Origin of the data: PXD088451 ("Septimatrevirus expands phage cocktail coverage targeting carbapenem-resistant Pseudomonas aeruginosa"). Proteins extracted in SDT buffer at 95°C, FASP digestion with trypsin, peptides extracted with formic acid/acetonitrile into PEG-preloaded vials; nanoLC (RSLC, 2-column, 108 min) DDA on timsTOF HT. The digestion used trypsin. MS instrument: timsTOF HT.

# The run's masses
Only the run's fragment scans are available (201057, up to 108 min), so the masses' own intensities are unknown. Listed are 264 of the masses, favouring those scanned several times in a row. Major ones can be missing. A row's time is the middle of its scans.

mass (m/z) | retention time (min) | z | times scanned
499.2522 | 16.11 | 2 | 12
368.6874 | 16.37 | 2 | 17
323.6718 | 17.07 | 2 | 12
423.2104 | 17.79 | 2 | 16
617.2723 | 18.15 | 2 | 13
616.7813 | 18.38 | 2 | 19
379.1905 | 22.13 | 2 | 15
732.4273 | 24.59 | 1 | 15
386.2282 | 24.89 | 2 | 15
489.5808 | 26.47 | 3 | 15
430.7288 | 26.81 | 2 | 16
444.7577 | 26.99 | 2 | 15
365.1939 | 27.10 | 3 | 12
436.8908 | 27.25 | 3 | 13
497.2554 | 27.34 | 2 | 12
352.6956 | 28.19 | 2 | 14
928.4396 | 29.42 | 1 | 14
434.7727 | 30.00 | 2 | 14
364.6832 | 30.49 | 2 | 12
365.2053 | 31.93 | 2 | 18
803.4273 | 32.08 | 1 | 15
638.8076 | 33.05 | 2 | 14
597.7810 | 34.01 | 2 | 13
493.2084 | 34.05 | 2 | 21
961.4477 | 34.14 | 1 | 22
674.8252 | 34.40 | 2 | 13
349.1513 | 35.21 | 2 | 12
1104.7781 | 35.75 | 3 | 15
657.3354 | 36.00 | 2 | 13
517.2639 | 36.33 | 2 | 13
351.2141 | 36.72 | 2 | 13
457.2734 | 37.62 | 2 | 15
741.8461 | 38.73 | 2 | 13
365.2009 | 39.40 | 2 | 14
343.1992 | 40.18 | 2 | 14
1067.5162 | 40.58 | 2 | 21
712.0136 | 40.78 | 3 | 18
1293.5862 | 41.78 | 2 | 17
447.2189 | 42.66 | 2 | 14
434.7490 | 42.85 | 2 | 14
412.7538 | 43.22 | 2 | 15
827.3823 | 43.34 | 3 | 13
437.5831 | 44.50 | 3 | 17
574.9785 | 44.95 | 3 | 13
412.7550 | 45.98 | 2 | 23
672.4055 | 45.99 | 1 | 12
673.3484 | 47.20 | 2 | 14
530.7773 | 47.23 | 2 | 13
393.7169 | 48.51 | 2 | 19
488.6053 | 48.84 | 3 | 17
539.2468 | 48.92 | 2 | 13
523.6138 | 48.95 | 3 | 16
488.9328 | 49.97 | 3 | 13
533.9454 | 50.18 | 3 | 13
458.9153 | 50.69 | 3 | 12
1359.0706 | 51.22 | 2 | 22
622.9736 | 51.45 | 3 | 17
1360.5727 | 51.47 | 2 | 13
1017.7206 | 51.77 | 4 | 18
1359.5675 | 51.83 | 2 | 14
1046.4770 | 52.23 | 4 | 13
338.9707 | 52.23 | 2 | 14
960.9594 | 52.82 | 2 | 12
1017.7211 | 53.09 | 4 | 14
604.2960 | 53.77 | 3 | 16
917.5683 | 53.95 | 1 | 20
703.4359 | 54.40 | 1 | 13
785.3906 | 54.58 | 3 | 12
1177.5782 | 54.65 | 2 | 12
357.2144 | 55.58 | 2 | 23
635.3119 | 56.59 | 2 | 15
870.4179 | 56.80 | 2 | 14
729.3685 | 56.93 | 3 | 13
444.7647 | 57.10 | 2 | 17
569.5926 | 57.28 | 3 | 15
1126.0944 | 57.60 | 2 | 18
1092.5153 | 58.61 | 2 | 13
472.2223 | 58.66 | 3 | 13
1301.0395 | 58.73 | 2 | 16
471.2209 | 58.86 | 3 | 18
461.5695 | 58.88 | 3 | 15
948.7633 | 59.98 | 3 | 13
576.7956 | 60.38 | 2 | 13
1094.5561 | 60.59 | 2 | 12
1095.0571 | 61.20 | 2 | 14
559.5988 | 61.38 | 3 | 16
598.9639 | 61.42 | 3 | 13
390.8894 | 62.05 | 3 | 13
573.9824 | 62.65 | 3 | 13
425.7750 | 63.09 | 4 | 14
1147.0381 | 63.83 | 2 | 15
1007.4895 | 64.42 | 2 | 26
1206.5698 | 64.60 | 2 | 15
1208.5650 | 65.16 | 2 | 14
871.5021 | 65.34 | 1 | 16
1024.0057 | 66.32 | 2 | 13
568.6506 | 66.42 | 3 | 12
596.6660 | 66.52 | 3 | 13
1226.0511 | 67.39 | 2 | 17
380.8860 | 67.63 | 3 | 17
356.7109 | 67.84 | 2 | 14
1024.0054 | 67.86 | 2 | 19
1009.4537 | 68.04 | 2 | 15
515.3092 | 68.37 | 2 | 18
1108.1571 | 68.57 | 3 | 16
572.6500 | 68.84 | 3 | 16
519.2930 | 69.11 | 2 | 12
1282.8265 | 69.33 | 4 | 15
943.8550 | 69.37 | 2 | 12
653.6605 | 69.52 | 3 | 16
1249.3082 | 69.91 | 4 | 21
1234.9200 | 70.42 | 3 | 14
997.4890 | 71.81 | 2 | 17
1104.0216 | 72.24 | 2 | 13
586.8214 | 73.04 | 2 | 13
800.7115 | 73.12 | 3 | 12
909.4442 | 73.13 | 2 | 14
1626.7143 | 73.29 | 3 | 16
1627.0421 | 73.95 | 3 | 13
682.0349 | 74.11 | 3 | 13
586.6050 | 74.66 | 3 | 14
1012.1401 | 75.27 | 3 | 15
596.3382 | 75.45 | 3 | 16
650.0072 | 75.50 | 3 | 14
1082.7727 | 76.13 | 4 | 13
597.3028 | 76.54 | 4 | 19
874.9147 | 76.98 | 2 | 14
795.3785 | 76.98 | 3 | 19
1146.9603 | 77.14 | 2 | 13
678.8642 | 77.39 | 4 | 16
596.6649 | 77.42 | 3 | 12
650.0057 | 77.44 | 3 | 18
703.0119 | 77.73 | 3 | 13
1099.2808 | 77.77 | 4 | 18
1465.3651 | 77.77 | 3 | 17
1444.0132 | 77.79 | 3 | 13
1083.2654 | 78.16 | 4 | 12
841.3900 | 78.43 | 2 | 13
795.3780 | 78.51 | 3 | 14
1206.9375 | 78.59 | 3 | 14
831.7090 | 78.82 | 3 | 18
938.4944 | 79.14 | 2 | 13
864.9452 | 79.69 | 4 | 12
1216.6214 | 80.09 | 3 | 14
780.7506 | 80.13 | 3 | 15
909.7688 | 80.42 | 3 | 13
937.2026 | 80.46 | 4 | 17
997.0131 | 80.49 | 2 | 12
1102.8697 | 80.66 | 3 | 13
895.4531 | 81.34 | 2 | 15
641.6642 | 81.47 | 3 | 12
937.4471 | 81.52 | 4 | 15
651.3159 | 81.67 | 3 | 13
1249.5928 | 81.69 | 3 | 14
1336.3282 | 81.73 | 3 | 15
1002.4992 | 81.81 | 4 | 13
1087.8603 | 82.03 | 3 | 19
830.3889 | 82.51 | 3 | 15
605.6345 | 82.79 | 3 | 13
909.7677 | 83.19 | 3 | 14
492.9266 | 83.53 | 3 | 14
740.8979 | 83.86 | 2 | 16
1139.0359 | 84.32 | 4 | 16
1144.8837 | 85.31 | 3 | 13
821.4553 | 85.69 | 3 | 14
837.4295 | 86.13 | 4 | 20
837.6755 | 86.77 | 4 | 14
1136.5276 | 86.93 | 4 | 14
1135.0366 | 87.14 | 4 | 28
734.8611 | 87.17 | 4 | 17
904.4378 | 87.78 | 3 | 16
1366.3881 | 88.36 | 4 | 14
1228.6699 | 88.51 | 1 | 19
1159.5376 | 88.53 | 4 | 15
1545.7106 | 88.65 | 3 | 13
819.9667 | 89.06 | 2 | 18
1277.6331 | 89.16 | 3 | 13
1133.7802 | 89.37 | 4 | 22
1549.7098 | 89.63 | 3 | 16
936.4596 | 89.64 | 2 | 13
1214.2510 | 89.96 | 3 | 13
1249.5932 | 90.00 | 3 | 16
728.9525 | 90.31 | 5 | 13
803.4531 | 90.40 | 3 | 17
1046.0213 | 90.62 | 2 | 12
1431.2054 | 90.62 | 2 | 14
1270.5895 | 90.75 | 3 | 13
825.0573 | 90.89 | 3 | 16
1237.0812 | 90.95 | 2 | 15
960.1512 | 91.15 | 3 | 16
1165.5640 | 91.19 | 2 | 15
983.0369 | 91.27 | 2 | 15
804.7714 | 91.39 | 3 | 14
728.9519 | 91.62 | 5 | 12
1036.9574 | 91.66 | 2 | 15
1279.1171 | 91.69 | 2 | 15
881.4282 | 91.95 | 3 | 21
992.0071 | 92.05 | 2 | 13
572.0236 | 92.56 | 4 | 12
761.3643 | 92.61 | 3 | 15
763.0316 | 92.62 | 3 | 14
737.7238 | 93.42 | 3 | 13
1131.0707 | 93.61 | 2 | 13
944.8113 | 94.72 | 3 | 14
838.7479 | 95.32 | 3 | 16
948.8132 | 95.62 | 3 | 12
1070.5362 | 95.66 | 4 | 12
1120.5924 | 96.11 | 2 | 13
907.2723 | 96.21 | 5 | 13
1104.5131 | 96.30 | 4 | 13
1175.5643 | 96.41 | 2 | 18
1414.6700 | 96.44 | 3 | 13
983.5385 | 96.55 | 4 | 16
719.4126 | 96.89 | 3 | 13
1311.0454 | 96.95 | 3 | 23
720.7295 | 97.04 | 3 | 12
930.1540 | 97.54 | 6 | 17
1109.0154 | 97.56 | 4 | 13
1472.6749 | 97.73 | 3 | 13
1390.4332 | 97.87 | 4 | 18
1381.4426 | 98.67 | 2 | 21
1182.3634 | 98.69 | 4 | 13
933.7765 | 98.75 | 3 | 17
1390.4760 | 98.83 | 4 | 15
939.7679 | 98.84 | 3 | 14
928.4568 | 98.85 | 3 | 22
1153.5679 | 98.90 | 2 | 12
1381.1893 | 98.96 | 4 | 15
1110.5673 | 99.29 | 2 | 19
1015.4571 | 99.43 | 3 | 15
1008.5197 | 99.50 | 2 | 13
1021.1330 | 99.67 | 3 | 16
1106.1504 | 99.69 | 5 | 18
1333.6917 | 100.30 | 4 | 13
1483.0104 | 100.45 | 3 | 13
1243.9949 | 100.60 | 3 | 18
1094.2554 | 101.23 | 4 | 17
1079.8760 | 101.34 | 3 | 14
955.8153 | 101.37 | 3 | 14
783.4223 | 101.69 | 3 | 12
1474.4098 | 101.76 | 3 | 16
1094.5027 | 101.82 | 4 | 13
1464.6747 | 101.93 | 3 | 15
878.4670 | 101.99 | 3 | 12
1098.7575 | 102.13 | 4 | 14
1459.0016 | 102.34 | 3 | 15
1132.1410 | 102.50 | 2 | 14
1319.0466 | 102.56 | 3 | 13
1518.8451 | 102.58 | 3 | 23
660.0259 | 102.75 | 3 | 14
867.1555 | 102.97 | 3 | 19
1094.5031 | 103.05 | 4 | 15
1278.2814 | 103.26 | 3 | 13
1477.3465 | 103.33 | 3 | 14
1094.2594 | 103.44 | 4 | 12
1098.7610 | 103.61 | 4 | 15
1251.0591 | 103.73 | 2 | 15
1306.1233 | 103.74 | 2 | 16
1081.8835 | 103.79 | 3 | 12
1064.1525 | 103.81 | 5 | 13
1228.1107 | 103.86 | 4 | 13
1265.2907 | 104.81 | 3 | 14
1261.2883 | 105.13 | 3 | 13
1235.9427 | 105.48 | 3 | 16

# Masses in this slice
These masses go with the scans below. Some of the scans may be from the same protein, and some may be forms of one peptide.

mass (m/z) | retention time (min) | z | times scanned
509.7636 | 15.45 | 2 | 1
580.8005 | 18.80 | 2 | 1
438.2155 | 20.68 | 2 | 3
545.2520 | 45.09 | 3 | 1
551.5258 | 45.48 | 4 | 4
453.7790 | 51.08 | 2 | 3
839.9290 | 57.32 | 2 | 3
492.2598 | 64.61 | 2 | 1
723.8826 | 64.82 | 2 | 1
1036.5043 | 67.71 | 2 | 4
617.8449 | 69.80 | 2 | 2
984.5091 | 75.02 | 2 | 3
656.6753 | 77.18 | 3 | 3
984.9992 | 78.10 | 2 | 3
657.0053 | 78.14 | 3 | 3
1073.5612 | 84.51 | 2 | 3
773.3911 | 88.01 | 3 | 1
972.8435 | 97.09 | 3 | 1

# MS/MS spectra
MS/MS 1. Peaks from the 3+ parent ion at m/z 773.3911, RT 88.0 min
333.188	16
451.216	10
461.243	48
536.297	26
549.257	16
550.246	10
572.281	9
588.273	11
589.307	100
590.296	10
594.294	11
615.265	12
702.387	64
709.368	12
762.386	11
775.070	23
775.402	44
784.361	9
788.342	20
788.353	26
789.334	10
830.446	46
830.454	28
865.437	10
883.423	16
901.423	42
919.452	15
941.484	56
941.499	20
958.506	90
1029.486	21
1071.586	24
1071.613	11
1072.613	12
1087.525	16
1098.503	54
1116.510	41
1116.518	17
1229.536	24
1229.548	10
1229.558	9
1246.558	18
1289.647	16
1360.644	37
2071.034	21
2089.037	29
Peak annotations:
y(3): 333.188
y(4): 461.243
y(5): 589.307
y(6): 702.387
y(7): 830.446
y(8): 958.506
y(9): 1071.586
y(9)^2: 536.297
y(11): 1289.647
y(12)^2: 709.368
y(18): 2089.037
b(7): 788.342
b(8): 901.423
b(9): 1029.486
b(10): 1116.518
b(12): 1360.644
y(5)-NH3: 572.281
y(8)-NH3: 941.484
y(18)-H2O: 2071.034
b(8)-H2O: 883.423
b(10)-H2O: 1098.503
b(11)-H2O: 1229.548
Putative peptide: TQQATEEIQSMIQQLQQGTR (secure)

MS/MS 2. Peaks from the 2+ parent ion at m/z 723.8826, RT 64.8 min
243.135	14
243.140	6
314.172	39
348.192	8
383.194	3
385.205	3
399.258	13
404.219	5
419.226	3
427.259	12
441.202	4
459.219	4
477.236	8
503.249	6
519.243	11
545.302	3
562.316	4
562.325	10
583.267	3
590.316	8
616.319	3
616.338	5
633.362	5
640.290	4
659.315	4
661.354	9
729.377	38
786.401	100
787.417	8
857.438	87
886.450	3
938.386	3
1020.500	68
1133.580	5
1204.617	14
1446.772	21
Peak annotations:
y(4): 404.219
y(5): 519.243
y(7): 729.377
y(8): 786.401
y(9): 857.438
y(10): 1020.500
y(11): 1133.580
y(12): 1204.617
b(2): 243.135
b(3): 314.172
b(4): 427.259
b(5): 590.316
b(6): 661.354
a(4): 399.258
a(5): 562.325
a(6): 633.362
internal ALY: 348.192
internal GPLD: 383.194
internal ALYA: 419.226
internal PLDD: 441.202
internal EALY: 477.236
Putative peptide: LEALYAGPLDDAAK (secure)

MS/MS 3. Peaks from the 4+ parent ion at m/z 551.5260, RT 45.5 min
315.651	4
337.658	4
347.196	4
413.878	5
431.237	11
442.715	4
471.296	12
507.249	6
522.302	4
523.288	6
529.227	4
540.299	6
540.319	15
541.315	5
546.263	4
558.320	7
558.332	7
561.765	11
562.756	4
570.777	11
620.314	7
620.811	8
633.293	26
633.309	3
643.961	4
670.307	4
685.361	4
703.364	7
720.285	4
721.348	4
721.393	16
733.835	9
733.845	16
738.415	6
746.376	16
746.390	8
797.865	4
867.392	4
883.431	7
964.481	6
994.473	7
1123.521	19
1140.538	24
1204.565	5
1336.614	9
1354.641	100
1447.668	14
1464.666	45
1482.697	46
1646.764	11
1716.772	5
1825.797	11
Peak annotations:
y(4): 431.237
y(5): 546.263
y(6): 633.293
y(7): 746.376
y(8): 883.431
y(10): 1140.538
y(10)^2: 570.777
y(11)^2: 620.314
y(11)^3: 413.878
y(12): 1354.641
y(13): 1482.697
b(4): 471.296
b(5): 558.320
b(6): 721.393
b(8): 964.481
y(5)-NH3: 529.227
y(9)-H2O: 994.473
y(10)-NH3: 1123.521
y(10)-H2O^2: 561.765
y(12)-H2O: 1336.614
y(13)-H2O: 1464.666
b(5)-H2O: 540.319
b(6)-H2O: 703.364
y(11)^2 iso1: 620.811
Putative peptide: KLTQSYQDVQEHLSDGAQR (secure)

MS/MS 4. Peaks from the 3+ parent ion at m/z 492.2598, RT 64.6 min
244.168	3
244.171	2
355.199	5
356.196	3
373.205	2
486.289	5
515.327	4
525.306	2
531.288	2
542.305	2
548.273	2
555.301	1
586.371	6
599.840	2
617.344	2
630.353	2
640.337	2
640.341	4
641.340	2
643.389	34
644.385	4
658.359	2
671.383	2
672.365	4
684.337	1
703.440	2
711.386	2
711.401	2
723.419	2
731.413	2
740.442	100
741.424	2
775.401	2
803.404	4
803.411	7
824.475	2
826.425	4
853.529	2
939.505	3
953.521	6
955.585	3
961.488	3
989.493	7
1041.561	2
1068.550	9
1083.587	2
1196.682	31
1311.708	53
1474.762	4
Peak annotations:
y(2): 244.168
y(3): 373.205
y(4): 486.289
y(5): 672.365
y(9): 1083.587
y(9)^2: 542.305
y(10): 1196.682
y(11): 1311.708
b(4): 548.273
b(7): 803.404
b(8): 989.493
y(3)-H2O: 355.199
a(8): 961.488
p: 1474.762
internal PSAWIE: 684.337
Putative peptide: YDLRPSAWIEPK (secure)

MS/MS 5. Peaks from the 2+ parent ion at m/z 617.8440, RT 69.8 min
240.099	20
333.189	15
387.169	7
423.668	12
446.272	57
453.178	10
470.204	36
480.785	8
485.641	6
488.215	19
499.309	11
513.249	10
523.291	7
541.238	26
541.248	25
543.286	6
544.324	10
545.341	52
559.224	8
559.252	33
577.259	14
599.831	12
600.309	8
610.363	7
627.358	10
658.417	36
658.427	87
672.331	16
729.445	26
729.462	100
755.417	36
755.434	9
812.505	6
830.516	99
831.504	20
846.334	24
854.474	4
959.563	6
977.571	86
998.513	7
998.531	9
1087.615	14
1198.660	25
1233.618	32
Peak annotations:
y(3): 333.189
y(4): 446.272
y(5): 545.341
y(6): 658.427
y(7): 729.462
y(8): 830.516
y(9): 977.571
b(5): 577.259
y(8)-H2O: 812.505
y(9)-H2O: 959.563
y(9)-NH3^2: 480.785
y(10)-H2O: 1087.615
y(10)-H2O^2: 544.324
b(2)-H2O: 240.099
b(3)-H2O: 387.169
b(4)-H2O: 488.215
b(5)-H2O: 559.252
b(6)-H2O: 672.331
Putative peptide: EQFTALVLASR (secure)

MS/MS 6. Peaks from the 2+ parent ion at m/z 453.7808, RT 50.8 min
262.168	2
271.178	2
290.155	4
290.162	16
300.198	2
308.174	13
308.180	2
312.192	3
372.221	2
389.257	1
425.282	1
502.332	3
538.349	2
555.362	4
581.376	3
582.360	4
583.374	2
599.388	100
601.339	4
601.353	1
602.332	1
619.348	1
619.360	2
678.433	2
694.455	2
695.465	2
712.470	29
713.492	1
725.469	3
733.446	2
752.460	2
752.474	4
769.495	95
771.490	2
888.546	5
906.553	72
Peak annotations:
y(3): 389.257
y(4): 502.332
y(5): 599.388
y(5)^2: 300.198
y(6): 712.470
y(7): 769.495
b(3): 308.174
b(6): 619.360
y(2)-NH3: 271.178
y(3)-NH3: 372.221
y(5)-H2O: 581.376
y(5)-NH3: 582.360
y(6)-H2O: 694.455
y(7)-NH3: 752.460
b(3)-H2O: 290.162
b(6)-H2O: 601.339
p: 906.553
internal PLT: 312.192
Putative peptide: HGLPLTLR (secure)

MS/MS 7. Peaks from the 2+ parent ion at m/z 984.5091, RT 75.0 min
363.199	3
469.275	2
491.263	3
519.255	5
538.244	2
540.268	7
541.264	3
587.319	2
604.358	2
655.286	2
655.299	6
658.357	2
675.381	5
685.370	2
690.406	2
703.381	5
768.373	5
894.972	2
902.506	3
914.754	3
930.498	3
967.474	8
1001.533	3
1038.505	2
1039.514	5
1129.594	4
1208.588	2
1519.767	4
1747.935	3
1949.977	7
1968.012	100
Peak annotations:
y(4): 540.268
y(5): 655.286
y(6): 768.373
y(9): 967.474
y(10): 1038.505
y(19): 1747.935
b(6): 519.255
b(8): 703.381
b(11): 930.498
b(12): 1001.533
b(14): 1129.594
b(8)-H2O: 685.370
a(6): 491.263
a(8): 675.381
a(11): 902.506
p: 1968.012
Putative peptide: YGGLGALAGAVAGAAIDHNNR (probable)

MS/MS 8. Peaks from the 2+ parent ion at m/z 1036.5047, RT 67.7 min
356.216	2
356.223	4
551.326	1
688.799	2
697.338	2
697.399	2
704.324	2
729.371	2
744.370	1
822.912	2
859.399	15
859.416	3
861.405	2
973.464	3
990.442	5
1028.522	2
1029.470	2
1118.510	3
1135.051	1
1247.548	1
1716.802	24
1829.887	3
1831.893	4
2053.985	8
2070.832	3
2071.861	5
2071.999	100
Peak annotations:
y(6): 704.324
y(9): 990.442
y(10): 1118.510
y(11): 1247.548
y(15): 1716.802
y(16): 1829.887
b(3): 356.216
b(6): 697.399
p: 2071.999
Putative peptide: ELIPLMQEQGTQEEEAAR (probable)

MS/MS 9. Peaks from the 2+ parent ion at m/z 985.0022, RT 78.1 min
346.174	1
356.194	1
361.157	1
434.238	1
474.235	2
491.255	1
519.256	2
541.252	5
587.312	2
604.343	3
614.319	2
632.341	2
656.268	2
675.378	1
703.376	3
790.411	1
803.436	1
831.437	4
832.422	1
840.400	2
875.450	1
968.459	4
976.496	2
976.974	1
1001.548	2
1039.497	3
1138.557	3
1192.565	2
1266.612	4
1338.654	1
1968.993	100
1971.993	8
Peak annotations:
y(4): 541.252
y(5): 656.268
y(7): 840.400
y(9): 968.459
y(10): 1039.497
y(11): 1138.557
y(13): 1266.612
b(6): 519.256
b(7): 632.341
b(8): 703.376
b(10): 831.437
b(12): 1001.548
y(12)-NH3: 1192.565
b(7)-H2O: 614.319
a(7): 604.343
p-NH3^2: 976.496
p: 1968.993
Putative peptide: YGGLGALAGAVAGAAIDHNN(+0.98)R (uncertain); else YGGLGALAGAVAGAAIDHN(+0.98)NR (uncertain)
The peaks do not settle the modification site.

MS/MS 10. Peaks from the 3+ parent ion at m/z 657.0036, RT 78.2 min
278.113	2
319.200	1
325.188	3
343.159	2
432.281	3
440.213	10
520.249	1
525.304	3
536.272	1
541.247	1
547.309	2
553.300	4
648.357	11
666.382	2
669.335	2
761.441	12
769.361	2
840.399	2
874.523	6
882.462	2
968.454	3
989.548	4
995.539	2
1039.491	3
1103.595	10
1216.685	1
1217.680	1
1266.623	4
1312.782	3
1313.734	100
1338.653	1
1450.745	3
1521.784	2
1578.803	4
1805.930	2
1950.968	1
Compared with scan 7, the neutral mass is about 0.99 Da heavier. Moved by the same mass: scan 7's y(4) to 541.247, y(6) to 769.361, y(9) to 968.454, y(10) to 1039.491.
Peak annotations:
y(4): 541.247
y(6): 769.361
y(7): 840.399
y(9): 968.454
y(10): 1039.491
y(10)^2: 520.249
y(13): 1266.623
y(14)^2: 669.335
y(15): 1450.745
y(16): 1521.784
y(17): 1578.803
y(20): 1805.930
b(3): 278.113
b(16): 1313.734
Putative peptide: YGGLGALAGAVAGAAIDHNN(+0.98)R (uncertain); else YGGLGALAGAVAGAAIDHN(+0.98)NR (uncertain)
The peaks do not settle the modification site.

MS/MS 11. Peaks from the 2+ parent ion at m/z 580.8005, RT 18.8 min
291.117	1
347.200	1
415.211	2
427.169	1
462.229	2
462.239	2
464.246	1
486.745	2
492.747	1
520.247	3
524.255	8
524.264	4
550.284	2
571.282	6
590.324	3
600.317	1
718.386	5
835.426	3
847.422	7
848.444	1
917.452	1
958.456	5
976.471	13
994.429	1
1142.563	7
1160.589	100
Peak annotations:
y(3): 347.200
y(4): 462.229
y(5): 590.324
y(6): 718.386
y(7): 847.422
y(8): 976.471
y(9)^2: 524.255
b(5): 571.282
y(7)-H2O^2: 415.211
y(8)-H2O: 958.456
p: 1160.589
Putative peptide: LAEEQKDTAR (secure)

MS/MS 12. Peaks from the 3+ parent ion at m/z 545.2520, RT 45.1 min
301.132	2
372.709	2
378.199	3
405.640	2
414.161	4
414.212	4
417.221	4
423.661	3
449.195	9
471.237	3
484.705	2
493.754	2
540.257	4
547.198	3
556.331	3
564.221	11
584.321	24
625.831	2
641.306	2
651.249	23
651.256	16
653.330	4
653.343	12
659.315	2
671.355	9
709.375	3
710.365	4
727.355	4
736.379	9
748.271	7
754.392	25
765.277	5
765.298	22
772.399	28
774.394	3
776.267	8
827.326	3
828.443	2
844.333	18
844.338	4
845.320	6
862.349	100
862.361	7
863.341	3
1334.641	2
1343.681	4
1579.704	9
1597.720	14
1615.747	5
Peak annotations:
y(3): 449.195
y(4): 564.221
y(5): 651.249
y(6): 765.298
y(7): 862.349
b(2): 301.132
b(3): 414.212
b(4): 471.237
b(5): 584.321
b(6): 671.355
b(7): 772.399
y(4)-NH3: 547.198
y(6)-NH3: 748.271
y(7)-H2O: 844.338
y(7)-NH3: 845.320
b(6)-H2O: 653.343
b(7)-H2O: 754.392
internal PNSD: 414.161
Putative peptide: YHLGLSTPNSDNC(+57.02)R (secure)

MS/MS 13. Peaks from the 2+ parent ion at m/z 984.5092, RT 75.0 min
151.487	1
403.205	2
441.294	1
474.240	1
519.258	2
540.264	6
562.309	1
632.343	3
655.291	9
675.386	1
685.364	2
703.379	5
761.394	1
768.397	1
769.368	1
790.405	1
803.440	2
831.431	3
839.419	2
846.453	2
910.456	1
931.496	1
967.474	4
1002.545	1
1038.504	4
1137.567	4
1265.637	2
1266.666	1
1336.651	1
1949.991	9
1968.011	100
Same precursor as scan 7 and at about the same time. Shared peaks include that scan's b(6), b(8), y(4), y(5), y(9) and y(10).
Peak annotations:
y(3): 403.205
y(4): 540.264
y(5): 655.291
y(7): 839.419
y(8): 910.456
y(9): 967.474
y(10): 1038.504
y(11): 1137.567
y(13): 1265.637
b(6): 519.258
b(7): 632.343
b(8): 703.379
b(10): 831.431
b(8)-H2O: 685.364
a(8): 675.386
a(10): 803.440
p: 1968.011
Putative peptide: YGGLGALAGAVAGAAIDHNNR (secure)

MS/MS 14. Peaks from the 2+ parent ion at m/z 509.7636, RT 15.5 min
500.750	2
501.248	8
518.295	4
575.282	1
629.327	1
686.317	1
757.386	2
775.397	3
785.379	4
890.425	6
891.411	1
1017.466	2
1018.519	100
Peak annotations:
y(5): 518.295
y(7): 775.397
y(8): 890.425
b(6): 686.317
b(7): 785.379
y(6)-NH3: 629.327
y(7)-H2O: 757.386
p-NH3^2: 501.248
p: 1018.519
Putative peptide: KDEQGQVSK (secure)

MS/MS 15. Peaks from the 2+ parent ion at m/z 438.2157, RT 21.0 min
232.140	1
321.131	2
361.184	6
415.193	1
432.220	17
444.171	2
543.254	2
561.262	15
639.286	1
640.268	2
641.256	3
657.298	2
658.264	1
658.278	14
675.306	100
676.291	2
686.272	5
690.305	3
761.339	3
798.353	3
Peak annotations:
y(2): 232.140
y(3): 361.184
y(4): 432.220
y(5): 561.262
y(6): 675.306
y(4)-NH3: 415.193
y(5)-H2O: 543.254
y(6)-H2O: 657.298
y(6)-NH3: 658.278
internal NEAE: 444.171
Putative peptide: SINEAEGR (secure)

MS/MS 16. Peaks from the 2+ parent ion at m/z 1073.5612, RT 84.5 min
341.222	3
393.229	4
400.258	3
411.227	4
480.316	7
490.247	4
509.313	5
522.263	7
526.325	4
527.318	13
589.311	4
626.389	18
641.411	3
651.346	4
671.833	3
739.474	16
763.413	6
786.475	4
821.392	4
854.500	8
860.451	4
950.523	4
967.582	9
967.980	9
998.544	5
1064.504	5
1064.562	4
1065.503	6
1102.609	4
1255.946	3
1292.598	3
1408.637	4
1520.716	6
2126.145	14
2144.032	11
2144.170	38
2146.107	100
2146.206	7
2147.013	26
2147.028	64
Peak annotations:
y(3): 393.229
y(4): 522.263
y(6): 763.413
y(9): 1064.504
y(11): 1292.598
y(13): 1520.716
b(3): 341.222
b(5): 527.318
b(6): 626.389
b(7): 739.474
b(8): 854.500
b(9): 967.582
b(4)-NH3: 411.227
b(5)-H2O: 509.313
p-H2O^2: 1064.562
p: 2146.107
y(9) iso1: 1065.503
Putative peptide: VLQSVVIDLDGDEQLEFAR (secure)

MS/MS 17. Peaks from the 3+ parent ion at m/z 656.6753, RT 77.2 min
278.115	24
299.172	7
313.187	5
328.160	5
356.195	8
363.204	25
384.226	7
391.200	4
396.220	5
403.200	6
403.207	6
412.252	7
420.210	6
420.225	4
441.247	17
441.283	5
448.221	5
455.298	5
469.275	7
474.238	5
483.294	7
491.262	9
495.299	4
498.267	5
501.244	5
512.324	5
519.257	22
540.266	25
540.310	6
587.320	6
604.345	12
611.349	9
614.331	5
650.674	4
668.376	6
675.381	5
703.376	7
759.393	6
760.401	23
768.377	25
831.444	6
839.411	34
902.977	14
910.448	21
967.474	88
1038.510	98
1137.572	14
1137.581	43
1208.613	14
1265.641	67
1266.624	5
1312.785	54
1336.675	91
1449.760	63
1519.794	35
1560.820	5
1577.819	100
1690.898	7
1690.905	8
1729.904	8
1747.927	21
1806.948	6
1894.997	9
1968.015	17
The same neutral mass as scan 13, at another charge, but 2 min later. The peaks in common include that scan's y(3), y(4), y(7), y(8), y(9), y(10), y(11) and y(13).
Peak annotations:
y(3): 403.207
y(4): 540.266
y(6): 768.377
y(7): 839.411
y(7)^2: 420.210
y(8): 910.448
y(9): 967.474
y(10): 1038.510
y(11): 1137.572
y(12): 1208.613
y(13): 1265.641
y(14): 1336.675
y(15): 1449.760
y(17): 1577.819
y(18): 1690.898
y(19): 1747.927
y(20)^2: 902.977
b(3): 278.115
b(4): 391.200
b(5): 448.221
b(6): 519.257
b(8): 703.376
b(9): 760.401
b(10): 831.444
y(19)-H2O: 1729.904
b(6)-H2O: 501.244
b(7)-H2O: 614.331
a(4): 363.204
a(5): 420.225
a(6): 491.262
a(8): 675.381
p-H2O^3: 650.674
p: 1968.015
internal GLGA: 299.172
internal GALA: 313.187
Putative peptide: YGGLGALAGAVAGAAIDHNNR (secure)

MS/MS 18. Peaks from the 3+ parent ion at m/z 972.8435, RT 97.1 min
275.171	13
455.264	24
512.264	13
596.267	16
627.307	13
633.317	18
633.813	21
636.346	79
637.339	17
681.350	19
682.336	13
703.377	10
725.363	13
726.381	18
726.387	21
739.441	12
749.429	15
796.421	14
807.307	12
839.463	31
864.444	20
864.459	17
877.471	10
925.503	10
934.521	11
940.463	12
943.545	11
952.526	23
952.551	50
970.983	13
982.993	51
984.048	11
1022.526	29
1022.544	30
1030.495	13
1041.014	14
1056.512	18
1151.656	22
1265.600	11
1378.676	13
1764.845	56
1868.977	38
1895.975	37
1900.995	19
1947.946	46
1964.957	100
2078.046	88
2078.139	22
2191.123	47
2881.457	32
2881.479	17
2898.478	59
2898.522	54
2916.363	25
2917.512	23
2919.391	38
Peak annotations:
y(6): 636.346
y(7): 749.429
y(8): 864.459
y(10): 1022.526
y(12): 1265.600
y(12)^2: 633.317
y(13): 1378.676
y(17): 1764.845
y(19): 1964.957
y(19)^2: 982.993
y(20): 2078.046
y(21): 2191.123
b(5): 455.264
b(7): 627.307
b(8): 726.381
b(9): 839.463
b(10): 952.551
y(13)-NH3^2: 681.350
y(19)-NH3: 1947.946
b(10)-H2O: 934.521
b(11)-NH3: 1022.544
y(12)^2 iso1: 633.813
Putative peptide: GGLQVGDVILSLNGQSINESADLPHLVGN (probable)

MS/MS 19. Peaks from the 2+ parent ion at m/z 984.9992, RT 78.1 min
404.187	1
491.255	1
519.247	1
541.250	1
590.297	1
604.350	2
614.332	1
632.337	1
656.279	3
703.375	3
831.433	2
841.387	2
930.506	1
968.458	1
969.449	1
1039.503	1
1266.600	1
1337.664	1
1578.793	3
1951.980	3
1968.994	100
Compared with scan 17, this peptide measures about 0.98 Da heavier. Shared peaks include that scan's b(6), b(8) and b(10). Shifted by that mass: scan 17's y(3) to 404.187, y(4) to 541.250, y(9) to 968.458, y(10) to 1039.503, y(13) to 1266.600.
Peak annotations:
y(3): 404.187
y(4): 541.250
y(5): 656.279
y(9): 968.458
y(10): 1039.503
y(13): 1266.600
y(14): 1337.664
y(17): 1578.793
b(6): 519.247
b(7): 632.337
b(8): 703.375
b(10): 831.433
b(11): 930.506
b(7)-H2O: 614.332
p: 1968.994
Putative peptide: YGGLGALAGAVAGAAIDHNN(+0.98)R (uncertain); else YGGLGALAGAVAGAAIDHN(+0.98)NR (uncertain)
The peaks do not settle the modification site.

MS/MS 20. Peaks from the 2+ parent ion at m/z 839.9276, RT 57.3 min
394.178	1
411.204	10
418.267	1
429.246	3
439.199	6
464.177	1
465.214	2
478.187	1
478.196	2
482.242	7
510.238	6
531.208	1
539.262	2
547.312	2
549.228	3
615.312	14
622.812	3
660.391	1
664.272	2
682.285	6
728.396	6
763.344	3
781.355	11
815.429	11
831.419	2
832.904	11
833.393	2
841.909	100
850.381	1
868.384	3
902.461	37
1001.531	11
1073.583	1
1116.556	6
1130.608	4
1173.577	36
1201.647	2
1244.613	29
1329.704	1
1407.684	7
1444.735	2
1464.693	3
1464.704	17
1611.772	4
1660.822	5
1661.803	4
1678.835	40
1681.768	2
Peak annotations:
y(4): 418.267
y(5): 547.312
y(6): 660.391
y(10): 1073.583
y(11): 1130.608
y(12): 1201.647
y(13): 1329.704
y(14): 1444.735
b(4): 478.196
b(5): 549.228
p-NH3^2: 831.419
p: 1678.835
Putative peptide: YADQAGGNELLETGIK (probable)

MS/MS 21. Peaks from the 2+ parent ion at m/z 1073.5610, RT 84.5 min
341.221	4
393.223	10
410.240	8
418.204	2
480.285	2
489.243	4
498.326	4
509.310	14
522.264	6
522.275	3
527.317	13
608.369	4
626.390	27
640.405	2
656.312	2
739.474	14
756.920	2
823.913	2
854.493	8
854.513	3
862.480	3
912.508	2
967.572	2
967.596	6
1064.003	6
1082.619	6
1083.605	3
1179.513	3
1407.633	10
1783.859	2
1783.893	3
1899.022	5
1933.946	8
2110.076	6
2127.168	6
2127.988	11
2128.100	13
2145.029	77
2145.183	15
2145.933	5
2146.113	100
The same precursor as scan 16 and at about the same time. Shared peaks include that scan's b(3), b(5), b(6), b(7), b(8), b(9), y(3) and y(4).
Peak annotations:
y(3): 393.223
y(4): 522.264
y(10): 1179.513
y(12): 1407.633
y(17): 1933.946
b(3): 341.221
b(5): 527.317
b(6): 626.390
b(7): 739.474
b(8): 854.493
b(9): 967.572
b(10): 1082.619
b(4)-H2O: 410.240
b(5)-H2O: 509.310
b(6)-H2O: 608.369
Putative peptide: VLQSVVIDLDGDEQLEFAR (secure)

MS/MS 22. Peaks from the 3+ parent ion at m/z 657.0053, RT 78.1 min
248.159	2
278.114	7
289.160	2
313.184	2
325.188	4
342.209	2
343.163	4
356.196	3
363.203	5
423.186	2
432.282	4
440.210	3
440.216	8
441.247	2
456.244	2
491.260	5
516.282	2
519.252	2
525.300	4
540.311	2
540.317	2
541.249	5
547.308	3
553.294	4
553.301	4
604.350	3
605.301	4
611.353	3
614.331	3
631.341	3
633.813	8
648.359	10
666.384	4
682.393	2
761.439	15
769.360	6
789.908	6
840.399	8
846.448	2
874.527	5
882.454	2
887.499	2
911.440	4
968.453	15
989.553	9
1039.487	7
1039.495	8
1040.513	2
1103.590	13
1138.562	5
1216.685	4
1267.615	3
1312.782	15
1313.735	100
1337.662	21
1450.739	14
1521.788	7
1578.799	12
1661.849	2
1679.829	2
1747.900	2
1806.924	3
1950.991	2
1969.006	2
Against scan 17, the neutral mass is about 0.99 Da heavier. The peaks in common include that scan's b(3) and b(6). Moved by the same mass: that scan's y(4) to 541.249, y(6) to 769.360, y(7) to 840.399, y(8) to 911.440, y(9) to 968.453.
Peak annotations:
y(2): 289.160
y(4): 541.249
y(6): 769.360
y(7): 840.399
y(8): 911.440
y(9): 968.453
y(10): 1039.495
y(11): 1138.562
y(12)^2: 605.301
y(13)^2: 633.813
y(14): 1337.662
y(15): 1450.739
y(16): 1521.788
y(17): 1578.799
y(17)^2: 789.908
y(18)^2: 846.448
b(3): 278.114
b(6): 519.252
b(16): 1313.735
b(7)-H2O: 614.331
a(6): 491.260
Putative peptide: YGGLGALAGAVAGAAIDHN(+0.98)NR (favoured); else YGGLGALAGAVAGAAIDHNN(+0.98)R (outside chance)
The peaks do not settle the modification site.

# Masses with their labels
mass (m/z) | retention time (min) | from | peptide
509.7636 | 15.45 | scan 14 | KDEQGQVSK
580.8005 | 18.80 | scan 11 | LAEEQKDTAR
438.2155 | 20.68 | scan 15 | SINEAEGR
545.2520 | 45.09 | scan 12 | YHLGLSTPNSDNC(+57.02)R
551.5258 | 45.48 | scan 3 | KLTQSYQDVQEHLSDGAQR
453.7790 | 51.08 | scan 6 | HGLPLTLR
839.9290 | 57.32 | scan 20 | YADQAGGNELLETGIK
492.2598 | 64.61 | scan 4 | YDLRPSAWIEPK
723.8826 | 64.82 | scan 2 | LEALYAGPLDDAAK
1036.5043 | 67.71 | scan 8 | ELIPLMQEQGTQEEEAAR
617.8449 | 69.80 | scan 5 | EQFTALVLASR
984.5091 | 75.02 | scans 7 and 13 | YGGLGALAGAVAGAAIDHNNR
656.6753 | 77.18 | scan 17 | YGGLGALAGAVAGAAIDHNNR
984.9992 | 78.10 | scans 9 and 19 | YGGLGALAGAVAGAAIDHNN(+0.98)R (site uncertain)
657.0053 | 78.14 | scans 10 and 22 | YGGLGALAGAVAGAAIDHN(+0.98)NR (site uncertain)
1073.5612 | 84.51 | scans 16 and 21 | VLQSVVIDLDGDEQLEFAR
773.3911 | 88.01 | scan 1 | TQQATEEIQSMIQQLQQGTR
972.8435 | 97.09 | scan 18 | GGLQVGDVILSLNGQSINESADLPHLVGN